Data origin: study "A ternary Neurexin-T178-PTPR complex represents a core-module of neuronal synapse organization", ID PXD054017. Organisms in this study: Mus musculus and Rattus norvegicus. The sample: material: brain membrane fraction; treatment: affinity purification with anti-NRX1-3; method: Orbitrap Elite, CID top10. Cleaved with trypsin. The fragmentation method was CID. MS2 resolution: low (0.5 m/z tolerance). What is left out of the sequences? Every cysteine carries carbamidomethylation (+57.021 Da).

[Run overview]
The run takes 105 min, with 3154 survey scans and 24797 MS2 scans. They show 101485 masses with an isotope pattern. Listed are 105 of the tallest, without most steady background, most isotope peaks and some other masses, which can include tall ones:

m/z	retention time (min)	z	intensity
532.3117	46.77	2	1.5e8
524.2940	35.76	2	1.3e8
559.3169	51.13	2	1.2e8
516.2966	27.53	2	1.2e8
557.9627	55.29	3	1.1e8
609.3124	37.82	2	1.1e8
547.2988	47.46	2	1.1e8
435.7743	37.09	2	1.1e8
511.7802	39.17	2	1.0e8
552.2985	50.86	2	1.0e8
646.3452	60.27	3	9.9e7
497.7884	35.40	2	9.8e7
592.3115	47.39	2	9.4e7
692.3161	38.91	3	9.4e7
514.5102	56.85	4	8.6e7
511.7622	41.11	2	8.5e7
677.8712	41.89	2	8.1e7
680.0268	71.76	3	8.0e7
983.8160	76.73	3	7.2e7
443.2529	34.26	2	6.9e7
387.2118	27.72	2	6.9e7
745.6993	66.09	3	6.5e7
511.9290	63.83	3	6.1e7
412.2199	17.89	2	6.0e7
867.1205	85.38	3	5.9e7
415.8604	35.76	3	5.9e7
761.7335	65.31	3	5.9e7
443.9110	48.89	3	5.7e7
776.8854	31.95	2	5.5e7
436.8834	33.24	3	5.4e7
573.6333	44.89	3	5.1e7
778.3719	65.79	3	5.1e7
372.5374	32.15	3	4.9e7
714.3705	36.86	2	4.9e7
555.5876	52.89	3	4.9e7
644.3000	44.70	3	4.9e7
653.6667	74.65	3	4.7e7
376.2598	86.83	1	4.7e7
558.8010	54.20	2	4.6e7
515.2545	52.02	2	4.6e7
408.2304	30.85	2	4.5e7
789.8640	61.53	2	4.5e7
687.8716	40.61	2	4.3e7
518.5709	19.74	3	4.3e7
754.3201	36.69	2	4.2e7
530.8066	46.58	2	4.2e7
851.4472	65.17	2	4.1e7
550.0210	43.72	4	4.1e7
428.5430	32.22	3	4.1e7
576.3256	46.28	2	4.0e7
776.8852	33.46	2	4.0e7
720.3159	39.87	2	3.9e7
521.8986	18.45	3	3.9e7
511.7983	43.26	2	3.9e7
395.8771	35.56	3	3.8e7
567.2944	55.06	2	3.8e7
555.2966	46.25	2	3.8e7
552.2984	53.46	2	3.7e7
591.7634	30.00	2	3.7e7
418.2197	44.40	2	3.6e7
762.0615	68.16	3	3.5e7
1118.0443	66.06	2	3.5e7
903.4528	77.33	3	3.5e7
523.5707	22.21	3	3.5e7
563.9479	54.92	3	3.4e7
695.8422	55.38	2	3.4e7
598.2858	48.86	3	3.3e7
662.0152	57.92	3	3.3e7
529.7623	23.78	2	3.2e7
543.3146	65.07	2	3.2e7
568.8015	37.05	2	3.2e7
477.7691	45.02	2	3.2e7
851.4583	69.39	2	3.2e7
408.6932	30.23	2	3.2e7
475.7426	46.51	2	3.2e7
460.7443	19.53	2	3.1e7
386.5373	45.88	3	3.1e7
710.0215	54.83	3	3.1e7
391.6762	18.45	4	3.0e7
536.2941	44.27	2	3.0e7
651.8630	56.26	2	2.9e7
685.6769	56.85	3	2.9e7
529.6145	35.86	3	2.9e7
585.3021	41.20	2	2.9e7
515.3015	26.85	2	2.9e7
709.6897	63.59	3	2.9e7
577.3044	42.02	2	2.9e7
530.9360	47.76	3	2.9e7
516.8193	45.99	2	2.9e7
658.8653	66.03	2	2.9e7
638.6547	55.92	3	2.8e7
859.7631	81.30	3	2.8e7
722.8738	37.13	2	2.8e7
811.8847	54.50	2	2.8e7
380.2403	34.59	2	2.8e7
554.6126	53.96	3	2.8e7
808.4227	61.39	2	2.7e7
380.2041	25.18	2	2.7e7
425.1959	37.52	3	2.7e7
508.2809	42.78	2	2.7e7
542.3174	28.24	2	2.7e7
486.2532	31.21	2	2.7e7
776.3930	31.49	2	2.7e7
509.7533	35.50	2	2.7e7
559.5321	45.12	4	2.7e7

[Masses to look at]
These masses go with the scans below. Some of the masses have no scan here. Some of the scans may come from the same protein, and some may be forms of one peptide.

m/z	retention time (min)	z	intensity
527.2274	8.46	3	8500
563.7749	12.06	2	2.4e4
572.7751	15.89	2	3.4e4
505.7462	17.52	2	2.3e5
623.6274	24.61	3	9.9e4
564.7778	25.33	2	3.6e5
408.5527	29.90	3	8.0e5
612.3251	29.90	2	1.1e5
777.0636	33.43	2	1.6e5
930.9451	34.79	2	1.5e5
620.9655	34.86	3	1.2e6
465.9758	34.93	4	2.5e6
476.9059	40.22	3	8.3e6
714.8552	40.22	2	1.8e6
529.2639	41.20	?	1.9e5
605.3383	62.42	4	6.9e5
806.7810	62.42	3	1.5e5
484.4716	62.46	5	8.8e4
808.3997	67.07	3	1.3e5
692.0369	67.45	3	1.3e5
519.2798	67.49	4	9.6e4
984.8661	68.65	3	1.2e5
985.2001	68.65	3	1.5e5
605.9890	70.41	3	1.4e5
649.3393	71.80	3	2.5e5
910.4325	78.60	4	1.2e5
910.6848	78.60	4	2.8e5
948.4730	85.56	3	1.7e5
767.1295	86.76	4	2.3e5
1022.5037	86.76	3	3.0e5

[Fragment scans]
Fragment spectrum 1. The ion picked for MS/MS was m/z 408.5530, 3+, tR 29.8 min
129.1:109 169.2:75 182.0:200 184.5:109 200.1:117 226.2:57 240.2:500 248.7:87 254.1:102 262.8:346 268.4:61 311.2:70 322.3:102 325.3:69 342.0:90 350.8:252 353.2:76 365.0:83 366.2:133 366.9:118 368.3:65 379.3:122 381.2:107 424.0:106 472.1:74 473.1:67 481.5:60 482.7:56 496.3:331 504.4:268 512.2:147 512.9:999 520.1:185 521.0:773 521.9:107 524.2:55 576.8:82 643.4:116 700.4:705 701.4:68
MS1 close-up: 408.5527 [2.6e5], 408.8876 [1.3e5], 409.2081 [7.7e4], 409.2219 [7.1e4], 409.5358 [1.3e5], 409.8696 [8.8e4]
Call: AKPVQGFDYAK
Certainty: very strong
Protein: RIKEN cDNA D430041D05 gene (D430041D05Rik, A0A2R8VKG2)
Interpreted peaks: 512.9 (y9²⁺) | 700.4 (y6) | 262.8 (b5²⁺) | 496.3 (y4) | 350.8 (y6²⁺) | 379.3 (b4-NH3 or y10-H2O³⁺) | 200.1 (b2) | 643.4 (y5) | 129.1 (y1-H2O) | 381.2 (y3) | 322.3 (y5²⁺) | 248.7 (y4²⁺) | 365.0 (b7²⁺) | 576.8 (y10²⁺) | 701.4 (y6 iso1) | 368.3 (a4)

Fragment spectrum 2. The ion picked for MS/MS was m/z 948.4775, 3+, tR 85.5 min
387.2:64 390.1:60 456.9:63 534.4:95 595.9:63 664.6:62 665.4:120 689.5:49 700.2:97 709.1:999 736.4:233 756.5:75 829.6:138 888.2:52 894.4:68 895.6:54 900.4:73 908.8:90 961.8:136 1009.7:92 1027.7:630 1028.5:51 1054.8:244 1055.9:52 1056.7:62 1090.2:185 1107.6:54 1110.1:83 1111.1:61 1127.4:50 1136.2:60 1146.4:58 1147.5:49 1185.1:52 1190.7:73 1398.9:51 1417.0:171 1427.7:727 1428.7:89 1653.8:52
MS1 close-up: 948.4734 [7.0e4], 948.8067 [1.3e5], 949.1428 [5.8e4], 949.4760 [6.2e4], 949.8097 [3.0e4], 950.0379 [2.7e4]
Call: [Gln->pyro-Glu]-QFQFMAWPDHGVPEYPTPILAFLR
Certainty: strong
Protein: Receptor-type tyrosine-protein phosphatase F (Ptprf, A2A8L5)
Interpreted peaks: 709.1 (y12²⁺) | 1427.7 (b12) | 1027.7 (y9) | 1054.8 (y18²⁺) | 736.4 (b6) | 1090.2 (y19²⁺) | 1417.0 (y12) | 829.6 (y7) | 961.8 (y17²⁺) | 665.4 (b5) | 700.2 (y12-H2O²⁺) | 534.4 (b4) | 1009.7 (y9-H2O) | 908.8 (b15²⁺) | 1428.7 (b12 iso1) | 1190.7 (y10) | 894.4 (a7) | 387.2 (b3) | 595.9 (y10²⁺) | 1056.7 (b18²⁺) | 1653.8 (b14) | 1398.9 (y12-H2O) | 1028.5 (y9 iso1)

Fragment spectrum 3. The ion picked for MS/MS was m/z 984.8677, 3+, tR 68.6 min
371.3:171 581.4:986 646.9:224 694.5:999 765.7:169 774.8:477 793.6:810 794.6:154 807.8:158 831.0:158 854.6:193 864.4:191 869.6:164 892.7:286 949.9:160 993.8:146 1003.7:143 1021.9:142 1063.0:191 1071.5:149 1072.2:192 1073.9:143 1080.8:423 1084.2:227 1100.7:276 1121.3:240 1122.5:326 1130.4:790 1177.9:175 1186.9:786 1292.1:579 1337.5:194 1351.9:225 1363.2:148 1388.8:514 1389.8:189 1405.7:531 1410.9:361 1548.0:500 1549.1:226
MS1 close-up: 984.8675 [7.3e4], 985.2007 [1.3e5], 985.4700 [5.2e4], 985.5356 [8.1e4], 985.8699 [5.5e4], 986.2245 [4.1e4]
Call: QHLGQQGADEEVIPVTQETVVLPIPVR
Certainty: strong
Protein: RIKEN cDNA D430041D05 gene (D430041D05Rik, A0A2R8VKG2)
Interpreted peaks: 694.5 (y6) | 581.4 (y5) | 793.6 (y7) | 1130.4 (b21²⁺) | 1186.9 (b22²⁺) | 1292.1 (b24²⁺) | 1405.7 (b13) | 1548.0 (y14) | 774.8 (y14²⁺) | 1080.8 (b20²⁺) | 892.7 (y8) | 1121.3 (b21-H2O²⁺) | 1549.1 (y14 iso1) | 1351.9 (y12) | 646.9 (b12²⁺) | 1177.9 (b22-H2O²⁺) | 371.3 (y3) | 765.7 (y14-H2O²⁺) | 831.0 (y15²⁺) | 794.6 (y7 iso1) | 993.8 (y9)

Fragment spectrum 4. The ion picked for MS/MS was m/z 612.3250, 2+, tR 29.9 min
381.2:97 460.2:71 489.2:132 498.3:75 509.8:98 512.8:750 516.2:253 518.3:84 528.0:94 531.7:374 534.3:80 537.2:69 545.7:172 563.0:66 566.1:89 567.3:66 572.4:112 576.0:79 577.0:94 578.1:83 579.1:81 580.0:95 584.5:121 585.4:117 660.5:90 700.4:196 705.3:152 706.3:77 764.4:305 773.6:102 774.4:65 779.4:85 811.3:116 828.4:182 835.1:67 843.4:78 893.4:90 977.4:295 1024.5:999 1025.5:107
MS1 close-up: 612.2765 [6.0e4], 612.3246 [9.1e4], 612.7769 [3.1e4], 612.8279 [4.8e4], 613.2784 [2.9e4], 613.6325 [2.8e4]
The same neutral mass as scan 1, in a different charge state and at about the same time. Recurring here: that scan's y3, y6, y9²⁺ and y10²⁺.
Call: AKPVQGFDYAK
Certainty: very strong
Protein: RIKEN cDNA D430041D05 gene (D430041D05Rik, A0A2R8VKG2)
Interpreted peaks: 1024.5 (y9) | 512.8 (y9²⁺) | 700.4 (y6) | 828.4 (y7) | 811.3 (y7-NH3) | 1025.5 (y9 iso1) | 381.2 (y3) | 577.0 (y10²⁺) | 843.4 (b8)

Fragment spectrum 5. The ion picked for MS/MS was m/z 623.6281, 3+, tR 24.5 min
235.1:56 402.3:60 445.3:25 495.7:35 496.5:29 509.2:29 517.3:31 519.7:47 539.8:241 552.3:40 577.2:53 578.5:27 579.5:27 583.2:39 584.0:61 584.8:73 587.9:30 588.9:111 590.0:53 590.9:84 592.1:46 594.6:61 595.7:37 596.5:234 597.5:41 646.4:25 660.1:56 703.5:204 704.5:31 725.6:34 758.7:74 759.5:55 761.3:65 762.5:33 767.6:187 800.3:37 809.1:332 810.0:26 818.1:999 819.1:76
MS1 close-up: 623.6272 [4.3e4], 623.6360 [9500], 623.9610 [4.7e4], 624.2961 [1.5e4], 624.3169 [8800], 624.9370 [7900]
Call: SM[Oxidation]TQSNTLTKDEDVQR
Certainty: very strong
Protein: Serine/threonine-protein kinase MRCK beta (Cdc42bpb, Q7TT50)
Interpreted peaks: 818.1 (y14²⁺) | 809.1 (y14-H2O²⁺) | 539.8 (y14-H2O³⁺) | 703.5 (y12²⁺) | 767.6 (y13²⁺) | 761.3 (y6) | 235.1 (b2) | 552.3 (y9²⁺) | 495.7 (y8²⁺) | 517.3 (y4) | 646.4 (y5)

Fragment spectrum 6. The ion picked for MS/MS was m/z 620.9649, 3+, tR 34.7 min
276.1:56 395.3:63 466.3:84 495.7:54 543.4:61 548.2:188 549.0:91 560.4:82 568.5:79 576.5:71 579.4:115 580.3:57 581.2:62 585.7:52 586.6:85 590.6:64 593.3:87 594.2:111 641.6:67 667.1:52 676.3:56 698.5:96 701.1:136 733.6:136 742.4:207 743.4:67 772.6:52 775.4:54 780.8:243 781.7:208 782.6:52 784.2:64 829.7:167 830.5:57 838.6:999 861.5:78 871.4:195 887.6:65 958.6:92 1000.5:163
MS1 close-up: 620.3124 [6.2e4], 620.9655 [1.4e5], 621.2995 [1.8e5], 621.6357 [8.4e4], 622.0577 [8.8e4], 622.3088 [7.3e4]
Call: LMMGDQGKEEYIATFK
Certainty: strong
Protein: Neurexin-1 (Nrxn1, Q63372, Rattus norvegicus)
Interpreted peaks: 742.4 (y6) | 871.4 (y7) | 548.2 (b5) | 1000.5 (y8) | 579.4 (y5) | 698.5 (b12²⁺) | 549.0 (b5 iso1) | 593.3 (y10²⁺) | 466.3 (y4) | 560.4 (b10²⁺) | 861.5 (b8) | 395.3 (y3) | 580.3 (y5 iso1) | 676.3 (b6) | 495.7 (b9²⁺) | 775.4 (b14-H2O²⁺)

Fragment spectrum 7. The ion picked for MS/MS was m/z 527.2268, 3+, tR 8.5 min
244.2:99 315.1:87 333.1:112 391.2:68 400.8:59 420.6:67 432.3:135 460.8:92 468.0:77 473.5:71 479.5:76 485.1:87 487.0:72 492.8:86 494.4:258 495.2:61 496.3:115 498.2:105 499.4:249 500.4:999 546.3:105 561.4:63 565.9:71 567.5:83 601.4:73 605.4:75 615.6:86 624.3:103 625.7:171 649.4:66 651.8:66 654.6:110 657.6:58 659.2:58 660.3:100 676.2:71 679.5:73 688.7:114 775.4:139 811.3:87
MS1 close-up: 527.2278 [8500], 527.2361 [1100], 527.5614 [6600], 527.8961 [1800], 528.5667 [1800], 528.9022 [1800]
Call: GKDCSQEDNNVEGK
Certainty: very strong
Protein: Isoform 6a of Neurexin-1 (Nrxn1, Q63372-6, Rattus norvegicus)
Interpreted peaks: 775.4 (y7) | 432.3 (y4) | 688.7 (b12²⁺ or y12-H2O²⁺) | 333.1 (y3) | 546.3 (y5) | 624.3 (b11²⁺) | 660.3 (y6) | 460.8 (b8²⁺) | 315.1 (y3-H2O) | 565.9 (b10-H2O²⁺) | 676.2 (b6) | 659.2 (b6-NH3)

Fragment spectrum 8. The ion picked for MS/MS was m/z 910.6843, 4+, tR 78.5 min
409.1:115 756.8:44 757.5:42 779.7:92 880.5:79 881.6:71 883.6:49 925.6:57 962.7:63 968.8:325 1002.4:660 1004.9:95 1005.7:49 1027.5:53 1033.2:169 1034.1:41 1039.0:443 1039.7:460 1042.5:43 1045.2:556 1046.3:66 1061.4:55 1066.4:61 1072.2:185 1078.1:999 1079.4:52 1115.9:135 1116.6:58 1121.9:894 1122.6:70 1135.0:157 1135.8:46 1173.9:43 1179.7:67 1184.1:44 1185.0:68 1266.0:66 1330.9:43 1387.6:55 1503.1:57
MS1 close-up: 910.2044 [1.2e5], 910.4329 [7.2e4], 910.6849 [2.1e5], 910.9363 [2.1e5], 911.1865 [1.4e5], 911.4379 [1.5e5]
Call: NYMVQTEDQYVFIHEALLEAAMCGHTEVLAR selected as M+1
Certainty: strong
Protein: Receptor-type tyrosine-protein phosphatase F (Ptprf, A2A8L5)
Interpreted peaks: 1135.0 (y20²⁺) | 409.1 (b3) | 1004.9 (y18²⁺) | 779.7 (y14²⁺) | 1266.0 (y22²⁺) | 756.8 (y20³⁺) | 1184.1 (y21²⁺) | 1042.5 (y9)

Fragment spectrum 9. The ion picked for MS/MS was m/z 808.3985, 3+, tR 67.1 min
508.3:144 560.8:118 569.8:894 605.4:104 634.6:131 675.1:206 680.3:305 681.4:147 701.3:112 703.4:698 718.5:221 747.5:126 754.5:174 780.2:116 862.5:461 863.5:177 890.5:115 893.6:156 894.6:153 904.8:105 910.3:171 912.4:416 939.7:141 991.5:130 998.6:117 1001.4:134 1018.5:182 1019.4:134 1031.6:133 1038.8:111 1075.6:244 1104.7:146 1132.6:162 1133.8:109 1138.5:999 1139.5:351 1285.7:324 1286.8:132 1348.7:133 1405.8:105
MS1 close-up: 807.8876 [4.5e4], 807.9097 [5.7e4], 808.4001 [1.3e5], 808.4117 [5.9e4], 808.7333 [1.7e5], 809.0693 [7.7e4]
Call: KQNAYIATQGPLPETMGDFWR
Certainty: very strong
Protein: Receptor-type tyrosine-protein phosphatase F (Ptprf, A2A8L5)
Interpreted peaks: 1138.5 (y9) | 569.8 (y9²⁺) | 703.4 (y12²⁺) | 912.4 (y7) | 1139.5 (y9 iso1) | 1285.7 (b12) | 680.3 (y5) | 1075.6 (b10) | 718.5 (b6) | 675.1 (y11²⁺) | 910.3 (y16²⁺) | 681.4 (y5 iso1) | 508.3 (y3) | 1348.7 (y11) | 1286.8 (b12 iso1) | 634.6 (b12-H2O²⁺) | 991.5 (y17²⁺) | 747.5 (b14-H2O²⁺) | 890.5 (b8) | 1405.8 (y12) | 605.4 (b5)

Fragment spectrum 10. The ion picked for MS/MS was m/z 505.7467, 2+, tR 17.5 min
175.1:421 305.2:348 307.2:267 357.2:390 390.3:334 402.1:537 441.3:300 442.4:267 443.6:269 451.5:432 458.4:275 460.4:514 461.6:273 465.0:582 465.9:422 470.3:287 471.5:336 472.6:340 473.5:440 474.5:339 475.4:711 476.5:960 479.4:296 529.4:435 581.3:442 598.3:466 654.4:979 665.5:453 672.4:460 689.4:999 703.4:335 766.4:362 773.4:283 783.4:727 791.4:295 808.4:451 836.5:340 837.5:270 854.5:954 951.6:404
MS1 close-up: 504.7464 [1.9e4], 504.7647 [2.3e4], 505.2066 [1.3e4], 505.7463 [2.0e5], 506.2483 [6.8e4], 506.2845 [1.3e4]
Call: RAETACFR
Certainty: very strong
Protein: Serine/threonine-protein kinase MRCK beta (Cdc42bpb, Q7TT50) (or a close relative)
Interpreted peaks: 689.4 (b6) | 654.4 (y5) | 854.5 (y7) | 783.4 (y6) | 529.4 (b5) | 175.1 (y1) | 357.2 (b3) | 836.5 (b7) | 441.3 (b4-NH3) | 458.4 (b4)

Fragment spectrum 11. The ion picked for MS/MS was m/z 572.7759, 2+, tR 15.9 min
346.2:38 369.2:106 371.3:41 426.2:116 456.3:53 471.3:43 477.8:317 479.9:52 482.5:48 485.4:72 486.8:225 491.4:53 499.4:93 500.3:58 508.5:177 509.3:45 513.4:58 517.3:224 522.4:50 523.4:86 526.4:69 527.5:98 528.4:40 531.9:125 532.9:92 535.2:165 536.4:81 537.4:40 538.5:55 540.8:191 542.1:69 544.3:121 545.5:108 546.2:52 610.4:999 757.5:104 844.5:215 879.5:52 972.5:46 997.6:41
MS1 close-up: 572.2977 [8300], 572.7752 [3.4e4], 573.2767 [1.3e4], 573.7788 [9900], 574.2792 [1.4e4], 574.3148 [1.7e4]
Call: TAQSM[Oxidation]PSGPPR
Certainty: very strong
Protein: a variant or close relative of Receptor-type tyrosine-protein phosphatase F (Ptprf, A2A8L5)
Interpreted peaks: 610.4 (y6) | 477.8 (y9-H2O²⁺) | 486.8 (y9²⁺) | 517.3 (b5-H2O) | 844.5 (y8) | 535.2 (b5) | 426.2 (y4) | 369.2 (y3) | 757.5 (y7) | 522.4 (y10²⁺) | 972.5 (y9) | 371.3 (b4-NH3)

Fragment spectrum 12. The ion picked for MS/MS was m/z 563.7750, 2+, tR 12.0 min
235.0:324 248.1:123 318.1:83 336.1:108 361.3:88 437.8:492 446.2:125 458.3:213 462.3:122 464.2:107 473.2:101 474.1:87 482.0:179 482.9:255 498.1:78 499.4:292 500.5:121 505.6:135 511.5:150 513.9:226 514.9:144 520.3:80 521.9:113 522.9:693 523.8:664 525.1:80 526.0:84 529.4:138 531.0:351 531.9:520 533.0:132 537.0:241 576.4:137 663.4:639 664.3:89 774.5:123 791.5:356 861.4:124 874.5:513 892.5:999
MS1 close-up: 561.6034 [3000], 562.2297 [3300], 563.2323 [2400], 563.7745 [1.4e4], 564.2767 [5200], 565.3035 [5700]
Call: SM[Oxidation]TQSNTLTK
Certainty: very strong
Protein: Serine/threonine-protein kinase MRCK beta (Cdc42bpb, Q7TT50)
Interpreted peaks: 892.5 (y8) | 663.4 (y6) | 791.5 (y7) | 235.0 (b2) | 576.4 (y5) | 446.2 (b4-H2O) | 861.4 (b8-H2O) | 248.1 (y2) | 462.3 (y4) | 336.1 (b3) | 464.2 (b4) | 664.3 (y6 iso1) | 361.3 (y3) | 318.1 (b3-H2O) | 520.3 (y9²⁺)

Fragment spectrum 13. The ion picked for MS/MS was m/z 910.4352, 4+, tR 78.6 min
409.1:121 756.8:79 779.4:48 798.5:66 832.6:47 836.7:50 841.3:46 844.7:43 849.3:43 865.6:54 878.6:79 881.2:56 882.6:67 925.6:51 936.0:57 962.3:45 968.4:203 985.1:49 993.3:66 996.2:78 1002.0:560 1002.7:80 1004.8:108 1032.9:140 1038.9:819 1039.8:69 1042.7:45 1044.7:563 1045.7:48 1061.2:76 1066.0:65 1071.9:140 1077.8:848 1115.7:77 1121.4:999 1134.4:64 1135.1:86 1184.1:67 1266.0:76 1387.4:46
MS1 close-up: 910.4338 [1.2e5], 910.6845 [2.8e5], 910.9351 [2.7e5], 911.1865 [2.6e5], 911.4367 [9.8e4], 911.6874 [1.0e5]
Call: NYMVQTEDQYVFIHEALLEAAMCGHTEVLAR
Certainty: very strong
Protein: Receptor-type tyrosine-protein phosphatase F (Ptprf, A2A8L5)
Interpreted peaks: 1121.4 (y29³⁺) | 1077.8 (y28³⁺) | 1044.7 (y27³⁺) | 1002.0 (y26³⁺) | 968.4 (y25³⁺) | 1032.9 (b17-H2O²⁺ or b17-NH3²⁺) | 1071.9 (y28-H2O³⁺ or y28-NH3³⁺) | 409.1 (b3) | 1004.8 (y18²⁺) | 756.8 (y20³⁺) | 1266.0 (y22²⁺) | 1184.1 (y21²⁺) | 882.6 (y8) | 936.0 (y17²⁺) | 985.1 (b16²⁺) | 779.4 (y14²⁺) | 1387.4 (y24²⁺) | 1042.7 (y9) | 849.3 (b7-NH3)

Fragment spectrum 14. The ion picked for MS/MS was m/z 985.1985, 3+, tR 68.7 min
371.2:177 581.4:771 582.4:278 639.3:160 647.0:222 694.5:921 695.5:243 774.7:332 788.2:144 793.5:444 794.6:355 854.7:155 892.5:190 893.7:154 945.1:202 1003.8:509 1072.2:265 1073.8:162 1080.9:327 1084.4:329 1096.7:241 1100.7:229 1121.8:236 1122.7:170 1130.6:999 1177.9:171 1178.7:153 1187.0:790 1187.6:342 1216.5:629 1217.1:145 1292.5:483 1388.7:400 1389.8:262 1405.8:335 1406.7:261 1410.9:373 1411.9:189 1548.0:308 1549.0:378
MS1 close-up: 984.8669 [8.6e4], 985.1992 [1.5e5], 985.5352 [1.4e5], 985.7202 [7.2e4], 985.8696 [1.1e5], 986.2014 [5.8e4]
Call: Q[Deamidated]HLGQQGADEEVIPVTQETVVLPIPVR
Certainty: very weak
Could also be: QHLGQQGADEEVIPVTQ[Deamidated]ETVVLPIPVR [very weak]; QHLGQQGADEEVIPVTQETVVLPIPVR selected as M+1 [very weak]; QHLGQ[Deamidated]QGADEEVIPVTQETVVLPIPVR [very weak]
Protein: RIKEN cDNA D430041D05 gene (D430041D05Rik, A0A2R8VKG2), if the peptide is right
Interpreted peaks (best match): 1130.6 (b21²⁺) | 694.5 (y6) | 1187.0 (b22²⁺) | 581.4 (y5) | 1292.5 (b24²⁺) | 793.5 (y7) | 1388.7 (b13-H2O) | 774.7 (y14²⁺) | 1080.9 (b20²⁺) | 1548.0 (y14) | 582.4 (y5 iso1) | 1072.2 (b20-H2O²⁺) | 1389.8 (b13-H2O iso1) | 695.5 (y6 iso1) | 1121.8 (b21-H2O²⁺) | 945.1 (y17²⁺) | 892.5 (y8) | 371.2 (y3) | 1122.7 (y10)

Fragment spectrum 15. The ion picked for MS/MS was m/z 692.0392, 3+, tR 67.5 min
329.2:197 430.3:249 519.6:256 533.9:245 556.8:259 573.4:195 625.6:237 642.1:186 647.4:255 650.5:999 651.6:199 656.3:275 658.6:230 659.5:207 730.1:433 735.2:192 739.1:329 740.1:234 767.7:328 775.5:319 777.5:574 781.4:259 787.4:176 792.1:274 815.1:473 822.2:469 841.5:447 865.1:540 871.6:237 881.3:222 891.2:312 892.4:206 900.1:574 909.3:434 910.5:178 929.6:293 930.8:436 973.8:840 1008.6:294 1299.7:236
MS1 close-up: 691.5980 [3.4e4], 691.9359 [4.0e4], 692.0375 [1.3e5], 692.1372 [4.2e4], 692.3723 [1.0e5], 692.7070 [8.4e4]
Call: KFSELVAPGHVQWMAVFK
Certainty: very strong
Protein: Serine/threonine-protein kinase MRCK beta (Cdc42bpb, Q7TT50)
Interpreted peaks: 650.5 (y11²⁺) | 973.8 (y17²⁺) | 900.1 (y16²⁺) | 841.5 (b15²⁺) | 909.3 (y7) | 775.5 (b7) | 891.2 (b16²⁺) | 1008.6 (y8) | 929.6 (b9) | 792.1 (y14²⁺) | 781.4 (y6) | 647.4 (b12²⁺) | 533.9 (b10²⁺) | 1299.7 (y11) | 892.4 (y7-NH3) | 573.4 (y9²⁺)

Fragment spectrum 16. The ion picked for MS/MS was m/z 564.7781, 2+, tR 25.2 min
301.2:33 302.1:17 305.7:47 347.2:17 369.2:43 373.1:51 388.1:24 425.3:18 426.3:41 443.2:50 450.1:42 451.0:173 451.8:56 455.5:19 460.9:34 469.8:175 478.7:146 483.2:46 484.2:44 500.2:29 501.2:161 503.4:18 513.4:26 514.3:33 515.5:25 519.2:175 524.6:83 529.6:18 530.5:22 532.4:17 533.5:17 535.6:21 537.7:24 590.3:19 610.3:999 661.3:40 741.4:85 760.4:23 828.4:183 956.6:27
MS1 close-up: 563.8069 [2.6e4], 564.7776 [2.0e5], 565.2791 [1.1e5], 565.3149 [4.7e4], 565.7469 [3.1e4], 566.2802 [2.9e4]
Compared with scan 11, the neutral mass is about 16.00 Da lighter. The peaks in common include that scan's y3, y4 and y6. Shifted by that mass, divided by the ion's charge: scan 11's b5 to 519.2, y7 to 741.4, y8 to 828.4, y9 to 956.6, y9²⁺ to 478.7.
Call: TAQSMPSGPPR
Certainty: very strong
Protein: a variant or close relative of Receptor-type tyrosine-protein phosphatase F (Ptprf, A2A8L5)
Interpreted peaks: 610.3 (y6) | 828.4 (y8) | 469.8 (y9-H2O²⁺) | 519.2 (b5) | 501.2 (b5-H2O) | 478.7 (y9²⁺) | 741.4 (y7) | 305.7 (y6²⁺) | 369.2 (y3) | 426.3 (y4) | 514.3 (y10²⁺) | 301.2 (b3) | 956.6 (y9) | 513.4 (y5) | 388.1 (b4) | 760.4 (b8)

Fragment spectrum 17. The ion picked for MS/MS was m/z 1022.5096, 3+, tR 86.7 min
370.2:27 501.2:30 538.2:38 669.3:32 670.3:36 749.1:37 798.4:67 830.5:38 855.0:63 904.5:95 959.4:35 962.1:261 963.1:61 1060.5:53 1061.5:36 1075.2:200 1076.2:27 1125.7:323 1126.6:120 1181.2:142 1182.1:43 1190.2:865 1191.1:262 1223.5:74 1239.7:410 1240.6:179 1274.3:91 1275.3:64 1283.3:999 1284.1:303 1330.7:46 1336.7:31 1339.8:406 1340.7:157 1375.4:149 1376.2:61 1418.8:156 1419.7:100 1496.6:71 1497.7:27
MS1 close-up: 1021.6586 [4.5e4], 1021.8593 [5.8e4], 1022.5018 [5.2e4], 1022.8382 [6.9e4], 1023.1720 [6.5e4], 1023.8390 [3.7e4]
Call: NDSALSVETLLDVLVCLYTECSHSALR
Certainty: strong
Protein: Serine/threonine-protein kinase MRCK beta (Cdc42bpb, Q7TT50)
Interpreted peaks: 1283.3 (y22²⁺) | 1190.2 (y20²⁺) | 1239.7 (y21²⁺) | 1339.8 (y23²⁺) | 1125.7 (y19²⁺) | 962.1 (y16²⁺) | 1075.2 (y18²⁺) | 1418.8 (y25²⁺) | 1375.4 (y24²⁺) | 1181.2 (y20-H2O²⁺) | 904.5 (y15²⁺) | 1274.3 (y22-H2O²⁺) | 1223.5 (y10) | 1496.6 (y12) | 855.0 (y14²⁺) | 1060.5 (y9) | 1330.7 (y23-H2O²⁺) | 830.5 (y7) | 749.1 (y12²⁺) | 1061.5 (y9 iso1) | 959.4 (y8) | 1336.7 (y11) | 501.2 (b5) | 370.2 (b4-H2O) | 1497.7 (y12 iso1)

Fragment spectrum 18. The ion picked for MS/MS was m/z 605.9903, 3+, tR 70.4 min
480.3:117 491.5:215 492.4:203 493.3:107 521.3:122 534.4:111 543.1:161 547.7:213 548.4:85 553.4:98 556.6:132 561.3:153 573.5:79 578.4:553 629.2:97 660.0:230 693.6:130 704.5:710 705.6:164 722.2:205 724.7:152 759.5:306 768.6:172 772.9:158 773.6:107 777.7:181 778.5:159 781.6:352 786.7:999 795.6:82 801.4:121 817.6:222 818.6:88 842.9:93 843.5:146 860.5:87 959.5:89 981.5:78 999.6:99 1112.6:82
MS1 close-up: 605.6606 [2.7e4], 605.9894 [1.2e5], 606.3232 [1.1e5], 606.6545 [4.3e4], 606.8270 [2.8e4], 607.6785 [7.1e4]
Call: MLWEHNSTIIVMLTK
Certainty: very strong
Protein: Receptor-type tyrosine-protein phosphatase F (Ptprf, A2A8L5)
Interpreted peaks: 786.7 (y13²⁺) | 704.5 (y6) | 817.6 (y7) | 491.5 (b8-H2O²⁺) | 705.6 (y6 iso1) | 693.6 (y12²⁺) | 999.6 (b8) | 629.2 (y11²⁺) | 842.9 (y14²⁺) | 818.6 (y7 iso1) | 1112.6 (b9) | 573.5 (y5-H2O) | 981.5 (b8-H2O)

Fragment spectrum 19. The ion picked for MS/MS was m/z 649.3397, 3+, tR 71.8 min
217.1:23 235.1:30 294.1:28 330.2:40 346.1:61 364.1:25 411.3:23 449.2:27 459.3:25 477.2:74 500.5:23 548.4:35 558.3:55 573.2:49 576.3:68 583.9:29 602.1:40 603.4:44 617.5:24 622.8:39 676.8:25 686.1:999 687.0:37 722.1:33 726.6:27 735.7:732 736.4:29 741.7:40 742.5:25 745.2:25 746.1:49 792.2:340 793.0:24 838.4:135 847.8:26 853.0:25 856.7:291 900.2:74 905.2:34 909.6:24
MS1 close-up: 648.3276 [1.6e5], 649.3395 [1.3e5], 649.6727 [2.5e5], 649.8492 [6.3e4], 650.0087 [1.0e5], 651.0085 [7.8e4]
Against scan 15, the neutral mass is about 128.10 Da lighter. Recurring here: scan 15's y7, y9²⁺ and y14²⁺.
Call: FSELVAPGHVQWMAVFK
Certainty: very strong
Protein: Serine/threonine-protein kinase MRCK beta (Cdc42bpb, Q7TT50)
Interpreted peaks: 686.1 (y12²⁺) | 735.7 (y13²⁺) | 792.2 (y14²⁺) | 856.7 (y15²⁺) | 477.2 (b4) | 576.3 (b5) | 346.1 (b3-H2O) | 558.3 (b5-H2O) | 573.2 (y9²⁺) | 235.1 (b2) | 294.1 (y2) | 459.3 (b4-H2O) | 364.1 (b3) | 909.6 (y7) | 217.1 (b2-H2O)

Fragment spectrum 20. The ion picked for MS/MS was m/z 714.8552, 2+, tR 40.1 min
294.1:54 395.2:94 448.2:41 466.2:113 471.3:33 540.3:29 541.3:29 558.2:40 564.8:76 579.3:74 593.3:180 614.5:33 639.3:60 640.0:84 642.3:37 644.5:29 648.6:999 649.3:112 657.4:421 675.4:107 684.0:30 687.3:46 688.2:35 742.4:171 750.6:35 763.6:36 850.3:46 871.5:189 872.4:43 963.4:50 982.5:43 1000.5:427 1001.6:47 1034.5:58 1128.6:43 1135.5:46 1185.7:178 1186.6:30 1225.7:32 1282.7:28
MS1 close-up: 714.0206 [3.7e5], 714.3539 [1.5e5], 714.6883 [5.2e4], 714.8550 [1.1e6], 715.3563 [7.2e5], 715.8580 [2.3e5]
Against scan 6, the neutral mass is about 432.18 Da lighter. The peaks in common include that scan's y3, y4, y5, y6, y7, y8 and y10²⁺.
Call: DQGKEEYIATFK
Certainty: very strong
Protein: Neurexin-1 (Nrxn1, Q63372, Rattus norvegicus)
Interpreted peaks: 648.6 (y11-H2O²⁺) | 1000.5 (y8) | 657.4 (y11²⁺) | 871.5 (y7) | 593.3 (y10²⁺) | 1185.7 (y10) | 742.4 (y6) | 466.2 (y4) | 395.2 (y3) | 564.8 (y9²⁺) | 579.3 (y5) | 1034.5 (b9) | 294.1 (y2) | 963.4 (b8) | 1001.6 (y8 iso1) | 1135.5 (b10) | 850.3 (b7) | 687.3 (b6) | 872.4 (y7 iso1) | 1128.6 (y9) | 982.5 (y8-H2O) | 448.2 (y4-H2O) | 558.2 (b5) | 1186.6 (y10 iso1) | 540.3 (b5-H2O) | 1282.7 (b11)

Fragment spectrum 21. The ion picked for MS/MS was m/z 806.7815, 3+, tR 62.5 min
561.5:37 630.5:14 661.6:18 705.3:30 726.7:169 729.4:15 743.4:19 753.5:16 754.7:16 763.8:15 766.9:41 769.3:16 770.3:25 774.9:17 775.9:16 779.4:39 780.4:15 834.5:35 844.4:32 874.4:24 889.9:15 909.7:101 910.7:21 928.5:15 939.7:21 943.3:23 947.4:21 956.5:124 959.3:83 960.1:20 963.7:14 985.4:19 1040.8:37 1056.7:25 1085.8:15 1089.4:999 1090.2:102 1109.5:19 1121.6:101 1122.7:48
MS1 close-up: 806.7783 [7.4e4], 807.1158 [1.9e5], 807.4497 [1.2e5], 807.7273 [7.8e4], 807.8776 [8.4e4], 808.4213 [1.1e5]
Call: LKPYVAAQVDVLPDTFTLGDKK
Certainty: strong
Protein: Receptor-type tyrosine-protein phosphatase F (Ptprf, A2A8L5)
Interpreted peaks: 1089.4 (y20²⁺) | 726.7 (y20³⁺) | 1121.6 (y10) | 909.7 (y8 or y17²⁺) | 959.3 (y18²⁺) | 1122.7 (y10 iso1) | 1040.8 (y19²⁺) | 561.5 (y10²⁺)

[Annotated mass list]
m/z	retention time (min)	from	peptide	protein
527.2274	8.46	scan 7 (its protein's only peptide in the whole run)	GKDCSQEDNNVEGK	Nrxn1 (rests on one peptide)
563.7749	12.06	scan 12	SM[Oxidation]TQSNTLTK	Cdc42bpb
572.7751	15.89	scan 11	TAQSM[Oxidation]PSGPPR	a variant or close relative of Ptprf
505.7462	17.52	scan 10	RAETACFR	Cdc42bpb (or a close relative)
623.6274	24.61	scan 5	SM[Oxidation]TQSNTLTKDEDVQR	Cdc42bpb
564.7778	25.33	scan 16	TAQSMPSGPPR	a variant or close relative of Ptprf
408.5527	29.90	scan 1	AKPVQGFDYAK	RIKEN cDNA D430041D05 gene (A0A2R8VKG2)
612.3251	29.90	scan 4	AKPVQGFDYAK	RIKEN cDNA D430041D05 gene (A0A2R8VKG2)
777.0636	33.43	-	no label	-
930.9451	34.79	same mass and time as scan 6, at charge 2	LMMGDQGKEEYIATFK	Nrxn1
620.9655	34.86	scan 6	LMMGDQGKEEYIATFK	Nrxn1
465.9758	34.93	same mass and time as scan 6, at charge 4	LMMGDQGKEEYIATFK	Nrxn1
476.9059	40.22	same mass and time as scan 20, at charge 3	DQGKEEYIATFK	Nrxn1
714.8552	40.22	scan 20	DQGKEEYIATFK	Nrxn1
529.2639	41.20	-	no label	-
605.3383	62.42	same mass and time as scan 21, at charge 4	LKPYVAAQVDVLPDTFTLGDKK	Ptprf
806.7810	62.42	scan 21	LKPYVAAQVDVLPDTFTLGDKK	Ptprf
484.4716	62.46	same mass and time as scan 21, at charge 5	LKPYVAAQVDVLPDTFTLGDKK	Ptprf
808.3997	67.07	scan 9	KQNAYIATQGPLPETMGDFWR	Ptprf
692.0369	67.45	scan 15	KFSELVAPGHVQWMAVFK	Cdc42bpb
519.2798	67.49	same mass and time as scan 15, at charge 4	KFSELVAPGHVQWMAVFK	Cdc42bpb
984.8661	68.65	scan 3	QHLGQQGADEEVIPVTQETVVLPIPVR	RIKEN cDNA D430041D05 gene (A0A2R8VKG2)
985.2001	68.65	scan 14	Q[Deamidated]HLGQQGADEEVIPVTQETVVLPIPVR (only a guess)	RIKEN cDNA D430041D05 gene (A0A2R8VKG2), if the peptide is right
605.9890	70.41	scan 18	MLWEHNSTIIVMLTK	Ptprf
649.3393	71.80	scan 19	FSELVAPGHVQWMAVFK	Cdc42bpb
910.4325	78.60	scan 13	NYMVQTEDQYVFIHEALLEAAMCGHTEVLAR	Ptprf
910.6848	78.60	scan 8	NYMVQTEDQYVFIHEALLEAAMCGHTEVLAR selected as M+1	Ptprf
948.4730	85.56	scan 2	[Gln->pyro-Glu]-QFQFMAWPDHGVPEYPTPILAFLR	Ptprf
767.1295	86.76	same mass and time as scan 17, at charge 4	NDSALSVETLLDVLVCLYTECSHSALR	Cdc42bpb
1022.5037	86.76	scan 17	NDSALSVETLLDVLVCLYTECSHSALR	Cdc42bpb

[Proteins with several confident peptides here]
- Scans 1, 3 and 4: 2 peptides of RIKEN cDNA D430041D05 gene (D430041D05Rik, A0A2R8VKG2). These scans cover residues 1475-1512 of its 2099 residues. Scan 14 may belong here too.
- Scans 2, 8, 9, 11, 13, 16, 18 and 21: 6 peptides of Receptor-type tyrosine-protein phosphatase F (Ptprf, A2A8L5) or of its close relatives.
- Scans 5, 10, 12, 15, 17 and 19: 6 peptides of Serine/threonine-protein kinase MRCK beta (Cdc42bpb, Q7TT50). These scans cover residues 21-47, 115-122, 417-432 and 1368-1385 of its 1713 residues. 1 of the peptides could also come from a close relative.
- Scans 6 and 20: 2 peptides of Neurexin-1 (Nrxn1, Q63372, Rattus norvegicus). These scans cover residues 288-303 of its 1530 residues.